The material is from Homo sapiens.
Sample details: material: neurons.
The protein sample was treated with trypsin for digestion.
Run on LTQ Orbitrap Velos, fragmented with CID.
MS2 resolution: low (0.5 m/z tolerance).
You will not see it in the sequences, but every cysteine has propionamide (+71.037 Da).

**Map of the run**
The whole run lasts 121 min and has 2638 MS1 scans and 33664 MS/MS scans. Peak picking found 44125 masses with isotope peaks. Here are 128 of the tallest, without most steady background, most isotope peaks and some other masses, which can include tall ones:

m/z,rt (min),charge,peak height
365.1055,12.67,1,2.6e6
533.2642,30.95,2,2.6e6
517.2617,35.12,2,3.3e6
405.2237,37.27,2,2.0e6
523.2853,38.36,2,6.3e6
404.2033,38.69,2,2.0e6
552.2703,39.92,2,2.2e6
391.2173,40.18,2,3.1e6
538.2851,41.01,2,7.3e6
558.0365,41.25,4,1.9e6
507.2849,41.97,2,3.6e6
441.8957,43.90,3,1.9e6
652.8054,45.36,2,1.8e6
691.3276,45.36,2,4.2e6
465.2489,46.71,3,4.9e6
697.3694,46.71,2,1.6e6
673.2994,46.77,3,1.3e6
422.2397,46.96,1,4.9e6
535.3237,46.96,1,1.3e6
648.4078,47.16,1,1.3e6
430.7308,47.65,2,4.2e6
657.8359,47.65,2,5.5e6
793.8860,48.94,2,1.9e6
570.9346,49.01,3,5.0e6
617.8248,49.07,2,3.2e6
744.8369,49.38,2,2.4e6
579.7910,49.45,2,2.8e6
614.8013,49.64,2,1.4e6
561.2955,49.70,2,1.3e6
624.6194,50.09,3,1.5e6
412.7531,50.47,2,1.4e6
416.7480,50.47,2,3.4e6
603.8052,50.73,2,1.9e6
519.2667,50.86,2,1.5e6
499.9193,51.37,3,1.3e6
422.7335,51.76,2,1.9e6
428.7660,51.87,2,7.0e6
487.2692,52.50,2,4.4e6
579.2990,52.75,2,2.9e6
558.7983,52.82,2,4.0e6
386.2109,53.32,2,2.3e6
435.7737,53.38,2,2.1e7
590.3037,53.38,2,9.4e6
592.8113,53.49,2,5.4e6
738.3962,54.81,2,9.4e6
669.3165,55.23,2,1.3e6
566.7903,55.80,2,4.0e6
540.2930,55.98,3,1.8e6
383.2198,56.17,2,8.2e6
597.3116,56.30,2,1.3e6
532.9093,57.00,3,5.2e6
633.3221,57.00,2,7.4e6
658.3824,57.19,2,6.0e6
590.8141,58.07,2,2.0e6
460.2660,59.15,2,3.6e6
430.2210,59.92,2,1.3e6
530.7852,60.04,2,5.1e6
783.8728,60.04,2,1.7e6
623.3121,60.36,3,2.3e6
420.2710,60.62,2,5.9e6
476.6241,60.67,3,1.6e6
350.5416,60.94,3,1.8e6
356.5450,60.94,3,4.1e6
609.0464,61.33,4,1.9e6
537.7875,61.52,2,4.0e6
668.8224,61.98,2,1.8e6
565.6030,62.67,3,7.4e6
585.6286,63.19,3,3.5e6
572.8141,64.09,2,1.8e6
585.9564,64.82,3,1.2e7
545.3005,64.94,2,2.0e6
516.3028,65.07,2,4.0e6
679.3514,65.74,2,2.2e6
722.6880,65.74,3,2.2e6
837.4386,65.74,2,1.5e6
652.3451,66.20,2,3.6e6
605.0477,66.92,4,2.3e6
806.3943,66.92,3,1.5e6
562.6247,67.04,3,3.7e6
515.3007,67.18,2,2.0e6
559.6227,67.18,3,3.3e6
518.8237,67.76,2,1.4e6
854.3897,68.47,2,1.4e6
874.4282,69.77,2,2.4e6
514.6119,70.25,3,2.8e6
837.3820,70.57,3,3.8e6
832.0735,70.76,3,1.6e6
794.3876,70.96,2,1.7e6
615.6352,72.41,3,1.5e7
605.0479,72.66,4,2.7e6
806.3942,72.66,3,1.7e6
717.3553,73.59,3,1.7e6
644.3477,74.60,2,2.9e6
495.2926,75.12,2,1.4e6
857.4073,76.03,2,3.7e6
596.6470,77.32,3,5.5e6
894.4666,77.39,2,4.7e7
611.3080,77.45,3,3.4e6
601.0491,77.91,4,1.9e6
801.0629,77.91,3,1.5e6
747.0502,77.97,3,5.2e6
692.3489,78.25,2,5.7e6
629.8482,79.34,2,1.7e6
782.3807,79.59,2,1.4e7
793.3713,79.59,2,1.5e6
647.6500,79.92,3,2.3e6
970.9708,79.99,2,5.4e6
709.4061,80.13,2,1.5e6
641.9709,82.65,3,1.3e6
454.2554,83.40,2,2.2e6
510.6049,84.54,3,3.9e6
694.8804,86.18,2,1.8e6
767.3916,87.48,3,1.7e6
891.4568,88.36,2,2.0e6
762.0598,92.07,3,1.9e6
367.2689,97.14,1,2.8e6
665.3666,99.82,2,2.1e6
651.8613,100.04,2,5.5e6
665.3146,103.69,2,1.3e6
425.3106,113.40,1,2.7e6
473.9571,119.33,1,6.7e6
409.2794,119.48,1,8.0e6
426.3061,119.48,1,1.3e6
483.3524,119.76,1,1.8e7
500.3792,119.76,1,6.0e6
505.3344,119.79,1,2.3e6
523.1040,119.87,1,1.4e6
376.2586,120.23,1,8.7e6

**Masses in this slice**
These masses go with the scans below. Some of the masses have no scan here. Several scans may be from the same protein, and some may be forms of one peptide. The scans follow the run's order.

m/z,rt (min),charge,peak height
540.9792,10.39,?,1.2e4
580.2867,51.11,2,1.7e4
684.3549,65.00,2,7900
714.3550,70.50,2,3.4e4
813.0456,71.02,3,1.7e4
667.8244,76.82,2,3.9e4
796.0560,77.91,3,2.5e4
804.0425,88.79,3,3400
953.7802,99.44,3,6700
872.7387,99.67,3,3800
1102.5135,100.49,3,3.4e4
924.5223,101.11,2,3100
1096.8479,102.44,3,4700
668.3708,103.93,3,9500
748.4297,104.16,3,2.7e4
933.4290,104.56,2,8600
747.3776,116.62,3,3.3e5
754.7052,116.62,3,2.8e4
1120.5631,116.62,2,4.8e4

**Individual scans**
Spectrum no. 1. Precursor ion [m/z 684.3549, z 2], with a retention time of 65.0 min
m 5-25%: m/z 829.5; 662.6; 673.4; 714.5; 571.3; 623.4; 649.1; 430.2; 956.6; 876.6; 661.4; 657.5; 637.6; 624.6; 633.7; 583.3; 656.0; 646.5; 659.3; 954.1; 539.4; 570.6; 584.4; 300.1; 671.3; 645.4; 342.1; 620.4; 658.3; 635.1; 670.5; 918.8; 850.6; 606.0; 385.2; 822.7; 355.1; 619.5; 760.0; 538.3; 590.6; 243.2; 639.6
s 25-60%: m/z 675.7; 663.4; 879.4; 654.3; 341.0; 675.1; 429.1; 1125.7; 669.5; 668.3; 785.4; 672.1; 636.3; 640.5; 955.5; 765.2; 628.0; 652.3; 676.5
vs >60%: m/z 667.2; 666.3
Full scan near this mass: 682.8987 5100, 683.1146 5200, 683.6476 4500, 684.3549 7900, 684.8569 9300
Fragment matches:
243.2	b2
300.1	b3
583.3	y5 or b6
628.0	y12++
652.3	b7-H2O
675.7	precursor-H2O++
785.4	y7
955.5	y9
956.6	y9 isotope
1125.7	y11
Interpretation: LEGLGLSDTATYK, probability 95%

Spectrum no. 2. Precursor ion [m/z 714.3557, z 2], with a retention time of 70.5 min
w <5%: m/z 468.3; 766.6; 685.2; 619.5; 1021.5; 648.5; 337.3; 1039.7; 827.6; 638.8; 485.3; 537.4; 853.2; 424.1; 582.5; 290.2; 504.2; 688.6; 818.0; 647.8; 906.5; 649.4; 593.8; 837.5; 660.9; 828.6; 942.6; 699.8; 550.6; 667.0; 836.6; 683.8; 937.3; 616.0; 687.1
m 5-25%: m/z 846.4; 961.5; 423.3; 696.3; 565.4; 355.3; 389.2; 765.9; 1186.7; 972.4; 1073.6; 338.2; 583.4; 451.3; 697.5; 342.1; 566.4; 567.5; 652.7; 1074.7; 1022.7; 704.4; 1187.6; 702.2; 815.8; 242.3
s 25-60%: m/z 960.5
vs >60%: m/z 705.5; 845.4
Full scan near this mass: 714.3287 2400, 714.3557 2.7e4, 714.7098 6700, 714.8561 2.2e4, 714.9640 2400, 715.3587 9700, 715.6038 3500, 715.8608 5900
Fragment matches:
242.3	b2
290.2	y2
337.3	b3-H2O
338.2	b3-NH3
355.3	b3
389.2	y3
423.3	y7++
451.3	b4-NH3
468.3	b4
504.2	y4
537.4	y9++
565.4	b5-H2O
583.4	b5
705.5	precursor-H2O++
845.4	y7
846.4	y7 isotope
906.5	b8-H2O
960.5	y8
961.5	y8 isotope
1021.5	b9-H2O
1073.6	y9
1074.7	y9 isotope
1186.7	y10
1187.6	y10 isotope
Interpretation: QLLIDPEDDVRD, probability 99%

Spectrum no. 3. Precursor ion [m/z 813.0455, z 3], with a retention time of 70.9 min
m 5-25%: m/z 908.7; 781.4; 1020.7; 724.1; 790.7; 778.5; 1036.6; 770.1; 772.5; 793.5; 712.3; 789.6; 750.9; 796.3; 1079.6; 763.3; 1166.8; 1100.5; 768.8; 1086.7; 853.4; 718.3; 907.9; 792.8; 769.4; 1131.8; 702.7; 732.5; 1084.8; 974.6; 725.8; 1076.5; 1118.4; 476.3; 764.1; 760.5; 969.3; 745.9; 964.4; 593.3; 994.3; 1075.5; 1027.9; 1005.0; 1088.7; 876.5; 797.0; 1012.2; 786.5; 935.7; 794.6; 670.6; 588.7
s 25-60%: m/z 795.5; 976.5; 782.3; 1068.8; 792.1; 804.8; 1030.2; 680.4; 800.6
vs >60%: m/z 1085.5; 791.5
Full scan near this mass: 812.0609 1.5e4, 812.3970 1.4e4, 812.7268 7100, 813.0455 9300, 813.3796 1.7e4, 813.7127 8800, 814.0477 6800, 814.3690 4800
Fragment matches:
725.8	y13++
792.8	b15++
853.4	y8
964.4	y9-H2O or b19++
1020.7	b20++
1068.8	y20++
1079.6	y10
1085.5	b21++
1166.8	b22++
Interpretation: MIGQATAADQEKNPEGDGLLEYS, probability 99%

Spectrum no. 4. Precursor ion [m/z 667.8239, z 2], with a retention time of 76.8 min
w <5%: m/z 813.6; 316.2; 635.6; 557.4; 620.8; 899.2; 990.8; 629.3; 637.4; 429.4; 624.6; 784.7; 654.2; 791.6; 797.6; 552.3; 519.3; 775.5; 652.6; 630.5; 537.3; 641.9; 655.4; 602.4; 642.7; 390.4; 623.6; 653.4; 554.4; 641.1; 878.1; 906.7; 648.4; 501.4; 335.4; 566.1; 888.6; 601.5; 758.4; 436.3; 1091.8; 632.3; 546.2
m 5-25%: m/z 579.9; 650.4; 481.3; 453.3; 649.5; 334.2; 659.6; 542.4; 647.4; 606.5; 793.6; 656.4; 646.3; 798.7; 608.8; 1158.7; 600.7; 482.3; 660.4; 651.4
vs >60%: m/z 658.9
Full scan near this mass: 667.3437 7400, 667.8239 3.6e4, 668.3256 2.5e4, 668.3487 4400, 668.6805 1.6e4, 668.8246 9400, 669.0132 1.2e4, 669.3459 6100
Fragment matches:
316.2	b2
390.4	y4
429.4	b3
519.3	y5-H2O
537.3	y5
542.4	b4
647.4	y6-H2O
658.9	precursor-H2O++
775.5	y7-H2O
793.6	y7
798.7	b6
888.6	y8-H2O
906.7	y8
1158.7	b9
Interpretation: WELLQQM[Oxidation]NVGT, probability 99%

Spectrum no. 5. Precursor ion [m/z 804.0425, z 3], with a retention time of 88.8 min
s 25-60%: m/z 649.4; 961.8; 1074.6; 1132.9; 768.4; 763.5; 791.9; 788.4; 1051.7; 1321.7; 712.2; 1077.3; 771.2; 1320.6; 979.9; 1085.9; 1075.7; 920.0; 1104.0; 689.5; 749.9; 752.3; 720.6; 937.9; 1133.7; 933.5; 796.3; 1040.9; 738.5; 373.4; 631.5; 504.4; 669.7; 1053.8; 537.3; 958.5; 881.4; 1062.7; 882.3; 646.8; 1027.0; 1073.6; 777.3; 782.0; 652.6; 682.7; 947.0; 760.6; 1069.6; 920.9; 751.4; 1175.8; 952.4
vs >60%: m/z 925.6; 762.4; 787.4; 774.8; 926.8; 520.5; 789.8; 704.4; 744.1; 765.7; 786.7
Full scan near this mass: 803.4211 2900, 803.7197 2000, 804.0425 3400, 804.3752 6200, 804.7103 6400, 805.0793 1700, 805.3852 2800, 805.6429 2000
Fragment matches:
520.5	y4
649.4	y5
762.4	y6
763.5	y6 isotope
881.4	b13++
925.6	y7
933.5	y14++
1077.3	y16++
1132.9	b17++
Interpretation: EQWTKYEEEN[Deamidated]FYLEPYLK, probability 65%

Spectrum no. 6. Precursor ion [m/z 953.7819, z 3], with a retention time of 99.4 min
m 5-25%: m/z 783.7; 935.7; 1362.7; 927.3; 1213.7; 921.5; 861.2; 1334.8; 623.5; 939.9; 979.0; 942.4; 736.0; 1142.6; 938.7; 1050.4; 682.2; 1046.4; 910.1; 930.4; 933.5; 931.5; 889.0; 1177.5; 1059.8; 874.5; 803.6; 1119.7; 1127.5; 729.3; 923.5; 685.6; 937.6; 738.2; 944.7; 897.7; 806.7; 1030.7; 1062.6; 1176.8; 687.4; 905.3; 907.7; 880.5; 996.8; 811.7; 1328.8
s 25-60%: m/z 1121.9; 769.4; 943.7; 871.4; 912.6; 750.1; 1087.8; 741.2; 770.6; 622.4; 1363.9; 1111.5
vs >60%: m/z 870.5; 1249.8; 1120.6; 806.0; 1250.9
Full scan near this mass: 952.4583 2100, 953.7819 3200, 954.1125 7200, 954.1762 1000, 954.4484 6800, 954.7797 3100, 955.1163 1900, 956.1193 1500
Fragment matches:
622.4	y4
687.4	b7
769.4	y5
806.0	b16++
870.5	y6
871.4	y6 isotope
1119.7	b21++
1120.6	y8
1176.8	b22++
1249.8	b23++ or y9
1362.7	y10
Interpretation: ATAADQEKNPEGDGLLEYSTFNFWR, probability 80%

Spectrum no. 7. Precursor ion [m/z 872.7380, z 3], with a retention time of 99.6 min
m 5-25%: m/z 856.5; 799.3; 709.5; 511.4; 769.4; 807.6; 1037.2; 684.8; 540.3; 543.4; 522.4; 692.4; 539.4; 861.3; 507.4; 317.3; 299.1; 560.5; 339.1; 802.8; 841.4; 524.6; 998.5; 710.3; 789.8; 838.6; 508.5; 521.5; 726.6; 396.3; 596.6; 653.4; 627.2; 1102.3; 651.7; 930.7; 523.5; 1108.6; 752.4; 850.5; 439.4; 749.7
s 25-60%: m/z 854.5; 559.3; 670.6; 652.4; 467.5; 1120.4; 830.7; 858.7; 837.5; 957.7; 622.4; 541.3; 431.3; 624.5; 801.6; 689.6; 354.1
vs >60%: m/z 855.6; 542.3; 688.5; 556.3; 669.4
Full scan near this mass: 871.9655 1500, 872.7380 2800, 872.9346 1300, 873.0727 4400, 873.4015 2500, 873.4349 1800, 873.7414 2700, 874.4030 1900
Fragment matches:
622.4	y4
669.4	b6-NH3
684.8	b13++
752.4	y5-NH3
769.4	y5
830.7	b15++
957.7	y7
1120.4	y8
Interpretation: ADQEKNPEGDGLLEYSTFNFWR, probability 45%

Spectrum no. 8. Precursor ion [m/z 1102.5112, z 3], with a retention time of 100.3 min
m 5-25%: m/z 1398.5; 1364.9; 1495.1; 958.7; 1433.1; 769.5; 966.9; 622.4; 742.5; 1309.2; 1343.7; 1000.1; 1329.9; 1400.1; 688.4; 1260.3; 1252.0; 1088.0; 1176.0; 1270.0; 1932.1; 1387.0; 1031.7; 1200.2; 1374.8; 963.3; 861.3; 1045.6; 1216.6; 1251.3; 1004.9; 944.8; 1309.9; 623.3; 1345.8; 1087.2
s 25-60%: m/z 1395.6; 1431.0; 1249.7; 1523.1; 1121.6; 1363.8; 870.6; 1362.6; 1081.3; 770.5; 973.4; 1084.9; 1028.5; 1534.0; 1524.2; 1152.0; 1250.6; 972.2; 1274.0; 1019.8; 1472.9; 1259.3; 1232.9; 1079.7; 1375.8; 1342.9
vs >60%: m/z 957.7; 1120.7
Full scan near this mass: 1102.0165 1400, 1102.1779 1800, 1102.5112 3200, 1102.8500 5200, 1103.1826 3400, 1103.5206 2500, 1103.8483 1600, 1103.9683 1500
Fragment matches:
622.4	y4
688.4	b13++
742.5	b8-H2O
769.5	y5
870.6	y6
957.7	y7
958.7	y7 isotope
1084.9	b21-H2O++
1120.7	y8
1121.6	y8 isotope
1152.0	y19++
1249.7	y9
1250.6	y9 isotope
1274.0	y21++
1309.2	y22++
1342.9	b25++
1345.8	y10-NH3
1362.6	y10
1375.8	b13
1395.6	y24++
1400.1	b26++
1431.0	y25++
1472.9	b14
1495.1	y26++
1523.1	y27++
Interpretation: M[Oxidation]IGQATAADQEKN[Deamidated]PEGDGLLEYSTFNFWR, probability 45% / M[Oxidation]IGQATAADQ[Deamidated]EKNPEGDGLLEYSTFNFWR, probability 10% / M[Oxidation]IGQATAADQEKNPEGDGLLEYSTFN[Deamidated]FWR, probability 10%
These differ only in where the modification sits.

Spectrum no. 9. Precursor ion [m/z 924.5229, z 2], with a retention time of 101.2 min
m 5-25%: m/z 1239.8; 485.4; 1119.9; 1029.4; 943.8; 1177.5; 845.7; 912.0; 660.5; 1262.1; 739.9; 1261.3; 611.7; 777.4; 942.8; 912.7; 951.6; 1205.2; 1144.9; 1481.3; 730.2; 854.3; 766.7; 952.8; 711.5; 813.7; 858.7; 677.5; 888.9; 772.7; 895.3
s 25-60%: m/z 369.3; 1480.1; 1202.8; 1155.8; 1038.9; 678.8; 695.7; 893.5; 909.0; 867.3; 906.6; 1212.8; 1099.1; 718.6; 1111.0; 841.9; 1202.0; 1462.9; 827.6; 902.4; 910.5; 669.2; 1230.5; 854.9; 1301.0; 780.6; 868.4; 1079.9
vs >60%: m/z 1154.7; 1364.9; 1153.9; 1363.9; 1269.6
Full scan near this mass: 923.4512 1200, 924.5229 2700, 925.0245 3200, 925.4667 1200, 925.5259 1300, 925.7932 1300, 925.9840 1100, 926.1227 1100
Fragment matches:
369.3	y3
485.4	b5
677.5	b7-H2O
695.7	b7
739.9	y13++
827.6	y7-H2O
845.7	y7
906.6	b9
942.8	y8
1153.9	y10
1363.9	y12
1462.9	b14-NH3
1480.1	b14
Interpretation: ISGLNPLPNPSYLLPPR, probability 85%

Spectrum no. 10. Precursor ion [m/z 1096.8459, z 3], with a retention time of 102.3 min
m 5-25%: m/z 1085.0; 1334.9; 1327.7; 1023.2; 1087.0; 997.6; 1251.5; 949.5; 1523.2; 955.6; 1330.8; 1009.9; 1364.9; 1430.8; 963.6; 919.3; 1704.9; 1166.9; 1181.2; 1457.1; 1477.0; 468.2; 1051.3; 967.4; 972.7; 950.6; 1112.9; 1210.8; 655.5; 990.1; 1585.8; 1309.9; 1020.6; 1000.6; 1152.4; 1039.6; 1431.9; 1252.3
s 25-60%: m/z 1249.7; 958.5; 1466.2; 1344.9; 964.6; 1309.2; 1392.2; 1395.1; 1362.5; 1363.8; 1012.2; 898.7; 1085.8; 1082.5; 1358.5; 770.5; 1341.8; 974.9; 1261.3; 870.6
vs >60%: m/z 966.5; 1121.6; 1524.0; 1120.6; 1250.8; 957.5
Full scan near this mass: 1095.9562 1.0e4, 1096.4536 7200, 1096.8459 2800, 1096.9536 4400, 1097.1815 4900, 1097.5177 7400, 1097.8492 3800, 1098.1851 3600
Against scan 3, this peptide measures about 851.40 Da heavier. Shared peaks include scan 3's b20++, b21++ and b22++. Shifted by that mass: scan 3's y8 to 1704.9 (y14 here).
Fragment matches:
655.5	b7-H2O
870.6	y6
898.7	b18-H2O++
957.5	y7
1020.6	b20++
1023.2	y17++
1085.0	b21++
1120.6	y8
1166.9	b22++
1249.7	y9
1330.8	a13
1358.5	b13
1362.5	y10
1395.1	y24++
1523.2	y27++
1704.9	y14
Interpretation: MIGQATAADQEKNPEGDGLLEYSTFNFWR, probability 90%

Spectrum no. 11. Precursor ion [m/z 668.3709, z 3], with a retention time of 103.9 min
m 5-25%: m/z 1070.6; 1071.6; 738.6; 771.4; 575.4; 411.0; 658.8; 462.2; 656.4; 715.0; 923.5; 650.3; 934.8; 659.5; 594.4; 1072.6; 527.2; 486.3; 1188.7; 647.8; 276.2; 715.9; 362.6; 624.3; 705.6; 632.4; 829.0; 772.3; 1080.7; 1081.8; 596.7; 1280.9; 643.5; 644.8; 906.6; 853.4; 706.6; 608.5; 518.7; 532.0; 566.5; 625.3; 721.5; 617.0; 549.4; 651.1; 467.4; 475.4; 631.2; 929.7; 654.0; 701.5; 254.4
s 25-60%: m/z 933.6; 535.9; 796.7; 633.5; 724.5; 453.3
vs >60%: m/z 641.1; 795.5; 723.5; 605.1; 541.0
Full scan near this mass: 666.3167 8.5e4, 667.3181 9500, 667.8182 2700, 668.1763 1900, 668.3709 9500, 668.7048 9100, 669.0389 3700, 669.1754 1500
Fragment matches:
411.0	b7++
453.3	y8-H2O++ or a4
462.2	y4 or y8++
467.4	b8++
532.0	b9-H2O++
535.9	y9++
541.0	b9++
566.5	a5
575.4	y5
594.4	b5
605.1	b10++
624.3	b11-H2O++
633.5	b11++
641.1	y11++
705.6	y12++
715.0	b12++
721.5	y6-NH3
723.5	b6
724.5	b6 isotope
738.6	y6
771.4	b13++
795.5	y7
796.7	y7 isotope
829.0	b14++
923.5	y8
933.6	b8
934.8	b8 isotope
1070.6	y9
1080.7	b9
Interpretation: RPINLEPIFQGYIDSLK, probability 99%

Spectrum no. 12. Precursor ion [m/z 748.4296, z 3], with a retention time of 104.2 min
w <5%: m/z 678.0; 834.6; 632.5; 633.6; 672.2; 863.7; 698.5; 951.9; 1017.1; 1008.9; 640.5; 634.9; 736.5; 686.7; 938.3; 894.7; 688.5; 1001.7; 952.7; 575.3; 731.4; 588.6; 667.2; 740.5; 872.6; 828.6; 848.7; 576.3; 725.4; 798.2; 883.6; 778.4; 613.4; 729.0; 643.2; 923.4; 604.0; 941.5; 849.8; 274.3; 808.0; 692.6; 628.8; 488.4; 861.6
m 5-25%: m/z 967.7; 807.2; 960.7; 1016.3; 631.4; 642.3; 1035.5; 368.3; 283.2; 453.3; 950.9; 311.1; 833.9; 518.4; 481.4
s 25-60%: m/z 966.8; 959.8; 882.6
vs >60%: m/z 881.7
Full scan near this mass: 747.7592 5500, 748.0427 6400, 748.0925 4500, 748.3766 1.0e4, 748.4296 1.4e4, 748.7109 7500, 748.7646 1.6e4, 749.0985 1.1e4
Fragment matches:
274.3	y2
518.4	y4
631.4	y5
632.5	y5 isotope
698.5	y12++
807.2	b15++
848.7	b8
872.6	y7
959.8	y17++
1001.7	y8
1016.3	y18++
1035.5	b19++
Interpretation: VLLPTRPAPPTVEQILEDVR, probability 90%

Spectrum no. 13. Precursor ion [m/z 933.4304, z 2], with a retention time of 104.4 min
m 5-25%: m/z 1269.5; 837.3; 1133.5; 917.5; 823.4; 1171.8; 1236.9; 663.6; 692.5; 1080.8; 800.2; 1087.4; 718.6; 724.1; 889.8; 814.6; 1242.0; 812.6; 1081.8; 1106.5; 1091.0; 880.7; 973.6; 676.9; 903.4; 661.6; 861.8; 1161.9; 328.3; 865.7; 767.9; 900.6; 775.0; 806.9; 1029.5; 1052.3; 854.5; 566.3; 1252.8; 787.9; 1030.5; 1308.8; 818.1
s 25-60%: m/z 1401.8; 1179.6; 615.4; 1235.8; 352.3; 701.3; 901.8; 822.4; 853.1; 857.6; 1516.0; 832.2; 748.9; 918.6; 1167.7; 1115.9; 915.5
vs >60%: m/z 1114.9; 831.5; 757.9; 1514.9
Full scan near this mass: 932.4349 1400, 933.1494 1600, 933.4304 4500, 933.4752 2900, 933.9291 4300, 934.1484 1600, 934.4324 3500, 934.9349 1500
Fragment matches:
352.3	y2
615.4	b5
757.9	b13++
831.5	b14++
917.5	b8
1167.7	b10
1401.8	b12
1514.9	b13
1516.0	b13 isotope
Interpretation: M[Oxidation]RDPVSSQYSSFLFW, probability 99%

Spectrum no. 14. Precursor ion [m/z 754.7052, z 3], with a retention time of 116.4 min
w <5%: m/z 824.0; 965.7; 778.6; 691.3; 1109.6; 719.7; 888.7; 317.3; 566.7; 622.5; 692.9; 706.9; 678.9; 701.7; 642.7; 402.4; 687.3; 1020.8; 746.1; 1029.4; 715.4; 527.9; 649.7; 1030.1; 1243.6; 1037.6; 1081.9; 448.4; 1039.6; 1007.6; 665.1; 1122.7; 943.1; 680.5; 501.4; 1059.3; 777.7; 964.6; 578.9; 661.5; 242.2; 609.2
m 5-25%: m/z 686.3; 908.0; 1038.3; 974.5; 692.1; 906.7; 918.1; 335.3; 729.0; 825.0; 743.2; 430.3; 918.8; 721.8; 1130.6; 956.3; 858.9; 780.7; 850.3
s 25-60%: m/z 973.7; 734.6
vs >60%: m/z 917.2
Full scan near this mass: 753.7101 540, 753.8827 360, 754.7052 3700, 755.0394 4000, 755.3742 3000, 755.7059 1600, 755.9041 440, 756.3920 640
Fragment matches:
335.3	y3
448.4	y4
678.9	b12++
686.3	b7-NH3
687.3	b7-NH3 isotope
706.9	y12++
734.6	b13-H2O++
780.7	y13++
824.0	y14++
906.7	y8
908.0	b16++
917.2	y16++
973.7	y17++
1037.6	y18++
1130.6	b10
1243.6	b11
Interpretation: TSQIGESFEEILEETVISTK + a sodium ion in place of a proton (+21.982 Da) (site open), probability 90%

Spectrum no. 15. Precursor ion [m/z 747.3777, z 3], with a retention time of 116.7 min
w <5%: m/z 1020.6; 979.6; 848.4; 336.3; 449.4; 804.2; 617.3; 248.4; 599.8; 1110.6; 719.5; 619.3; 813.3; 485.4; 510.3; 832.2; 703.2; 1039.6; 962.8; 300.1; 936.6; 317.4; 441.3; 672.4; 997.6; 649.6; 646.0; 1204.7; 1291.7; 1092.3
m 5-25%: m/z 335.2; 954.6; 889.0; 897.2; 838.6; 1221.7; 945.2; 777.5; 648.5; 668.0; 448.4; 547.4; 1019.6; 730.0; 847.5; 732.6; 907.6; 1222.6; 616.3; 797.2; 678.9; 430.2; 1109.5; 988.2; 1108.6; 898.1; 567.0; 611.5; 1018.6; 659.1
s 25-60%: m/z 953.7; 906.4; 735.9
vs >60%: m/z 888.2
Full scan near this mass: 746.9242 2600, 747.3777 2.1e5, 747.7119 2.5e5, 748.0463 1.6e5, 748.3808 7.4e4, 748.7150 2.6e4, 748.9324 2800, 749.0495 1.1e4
Compared with scan 14, this peptide measures about 21.98 Da lighter. The peaks in common include scan 14's y3 and y4. Shifted by that mass, divided by the ion's charge: that scan's b10 to 1108.6, b11 to 1221.7, b12++ to 668.0, y17++ to 962.8.
Fragment matches:
248.4	y2
335.2	y3
448.4	y4
449.4	y4 isotope
510.3	y9++
547.4	y5
567.0	y10++
611.5	b11++
616.3	b6
617.3	b6 isotope
648.5	y6
649.6	y6 isotope
668.0	b12++
732.6	b13++
777.5	y7
797.2	b14++
838.6	b15-H2O++
847.5	b15++
888.2	b16-H2O++
897.2	b16++ or y16-H2O++
906.4	y8 or y16++
953.7	b17++
962.8	y17++
979.6	b9
1019.6	y9
1020.6	y9 isotope
1108.6	b10
1221.7	b11
1222.6	b11 isotope
Interpretation: TSQIGESFEEILEETVISTK, probability 99%

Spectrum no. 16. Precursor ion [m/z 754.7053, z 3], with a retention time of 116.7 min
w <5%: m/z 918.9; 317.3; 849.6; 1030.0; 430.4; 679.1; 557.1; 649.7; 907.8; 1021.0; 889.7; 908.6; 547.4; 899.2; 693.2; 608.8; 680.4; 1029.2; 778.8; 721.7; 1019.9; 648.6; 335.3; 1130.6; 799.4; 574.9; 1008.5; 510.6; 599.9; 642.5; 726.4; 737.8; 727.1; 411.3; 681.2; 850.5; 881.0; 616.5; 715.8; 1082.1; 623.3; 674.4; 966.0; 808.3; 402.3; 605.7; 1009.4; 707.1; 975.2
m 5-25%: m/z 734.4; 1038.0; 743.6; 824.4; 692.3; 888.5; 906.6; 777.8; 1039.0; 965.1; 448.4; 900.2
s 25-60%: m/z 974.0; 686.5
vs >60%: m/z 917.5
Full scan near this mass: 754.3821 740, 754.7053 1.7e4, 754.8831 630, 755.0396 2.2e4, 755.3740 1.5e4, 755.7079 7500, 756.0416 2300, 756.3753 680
Same precursor as scan 14 and at about the same time. The peaks in common include scan 14's b10, b12++, y3, y4, y8, y14++ and y18++.
Fragment matches:
335.3	y3
448.4	y4
547.4	y5
642.5	y11++
648.6	y6
679.1	b12++
686.5	b7-NH3
734.4	b13-H2O++
743.6	b13++
777.8	y7
778.8	y7 isotope
824.4	y14++
888.5	y15++ or y8-H2O
906.6	y8
907.8	y8 isotope
1019.9	y9
1038.0	y18++
1130.6	b10
Interpretation: TSQIGESFEEILEETVISTK, carrying a sodium ion in place of a proton (+21.982 Da) at an undetermined site, probability 90%

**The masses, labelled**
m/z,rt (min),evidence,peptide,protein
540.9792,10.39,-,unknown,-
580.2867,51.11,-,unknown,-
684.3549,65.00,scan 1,LEGLGLSDTATYK,MLLT11
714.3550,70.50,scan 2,QLLIDPEDDVRD,CDH2 (or a close relative)
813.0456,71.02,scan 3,MIGQATAADQEKNPEGDGLLEYS,MLLT11
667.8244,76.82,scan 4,WELLQQM[Oxidation]NVGT,"KRT2 (or a close relative), a contaminant"
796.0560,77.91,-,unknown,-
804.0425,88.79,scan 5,EQWTKYEEEN[Deamidated]FYLEPYLK (uncertain),"UQCRB, if the peptide is right"
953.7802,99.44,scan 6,ATAADQEKNPEGDGLLEYSTFNFWR (uncertain),"MLLT11, if the peptide is right"
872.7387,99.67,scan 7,ADQEKNPEGDGLLEYSTFNFWR (only a guess),"MLLT11, if the peptide is right"
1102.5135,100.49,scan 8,M[Oxidation]IGQATAADQEKN[Deamidated]PEGDGLLEYSTFNFWR (only a guess),"MLLT11, if the peptide is right"
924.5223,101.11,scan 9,ISGLNPLPNPSYLLPPR,INA
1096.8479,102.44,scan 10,MIGQATAADQEKNPEGDGLLEYSTFNFWR,MLLT11
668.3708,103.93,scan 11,RPINLEPIFQGYIDSLK,"KRT2 (or a close relative), a contaminant"
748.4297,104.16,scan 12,VLLPTRPAPPTVEQILEDVR,C19orf25
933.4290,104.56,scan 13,M[Oxidation]RDPVSSQYSSFLFW,MLLT11
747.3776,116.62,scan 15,TSQIGESFEEILEETVISTK,INA
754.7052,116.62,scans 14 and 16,"TSQIGESFEEILEETVISTK, carrying a sodium ion in place of a proton (+21.982 Da) at an undetermined site",INA
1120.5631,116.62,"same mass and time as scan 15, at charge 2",TSQIGESFEEILEETVISTK,INA

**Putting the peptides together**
- Scans 1, 3, 10 and 13: 4 peptides of Protein AF1q (MLLT11, Q13015). These scans cover residues 1-15, 27-39 and 48-76 of its 90 residues. Scans 6, 7 and 8 may belong here too.
- Scans 4 and 11: 2 peptides of Keratin, type II cytoskeletal 2 epidermal (KRT2, P35908), a common contaminant. These scans cover residues 210-237 of its 639 residues.
- Scans 9, 14, 15 and 16: 2 peptides of Alpha-internexin (INA, Q16352). These scans cover residues 414-430 and 463-482 of its 499 residues.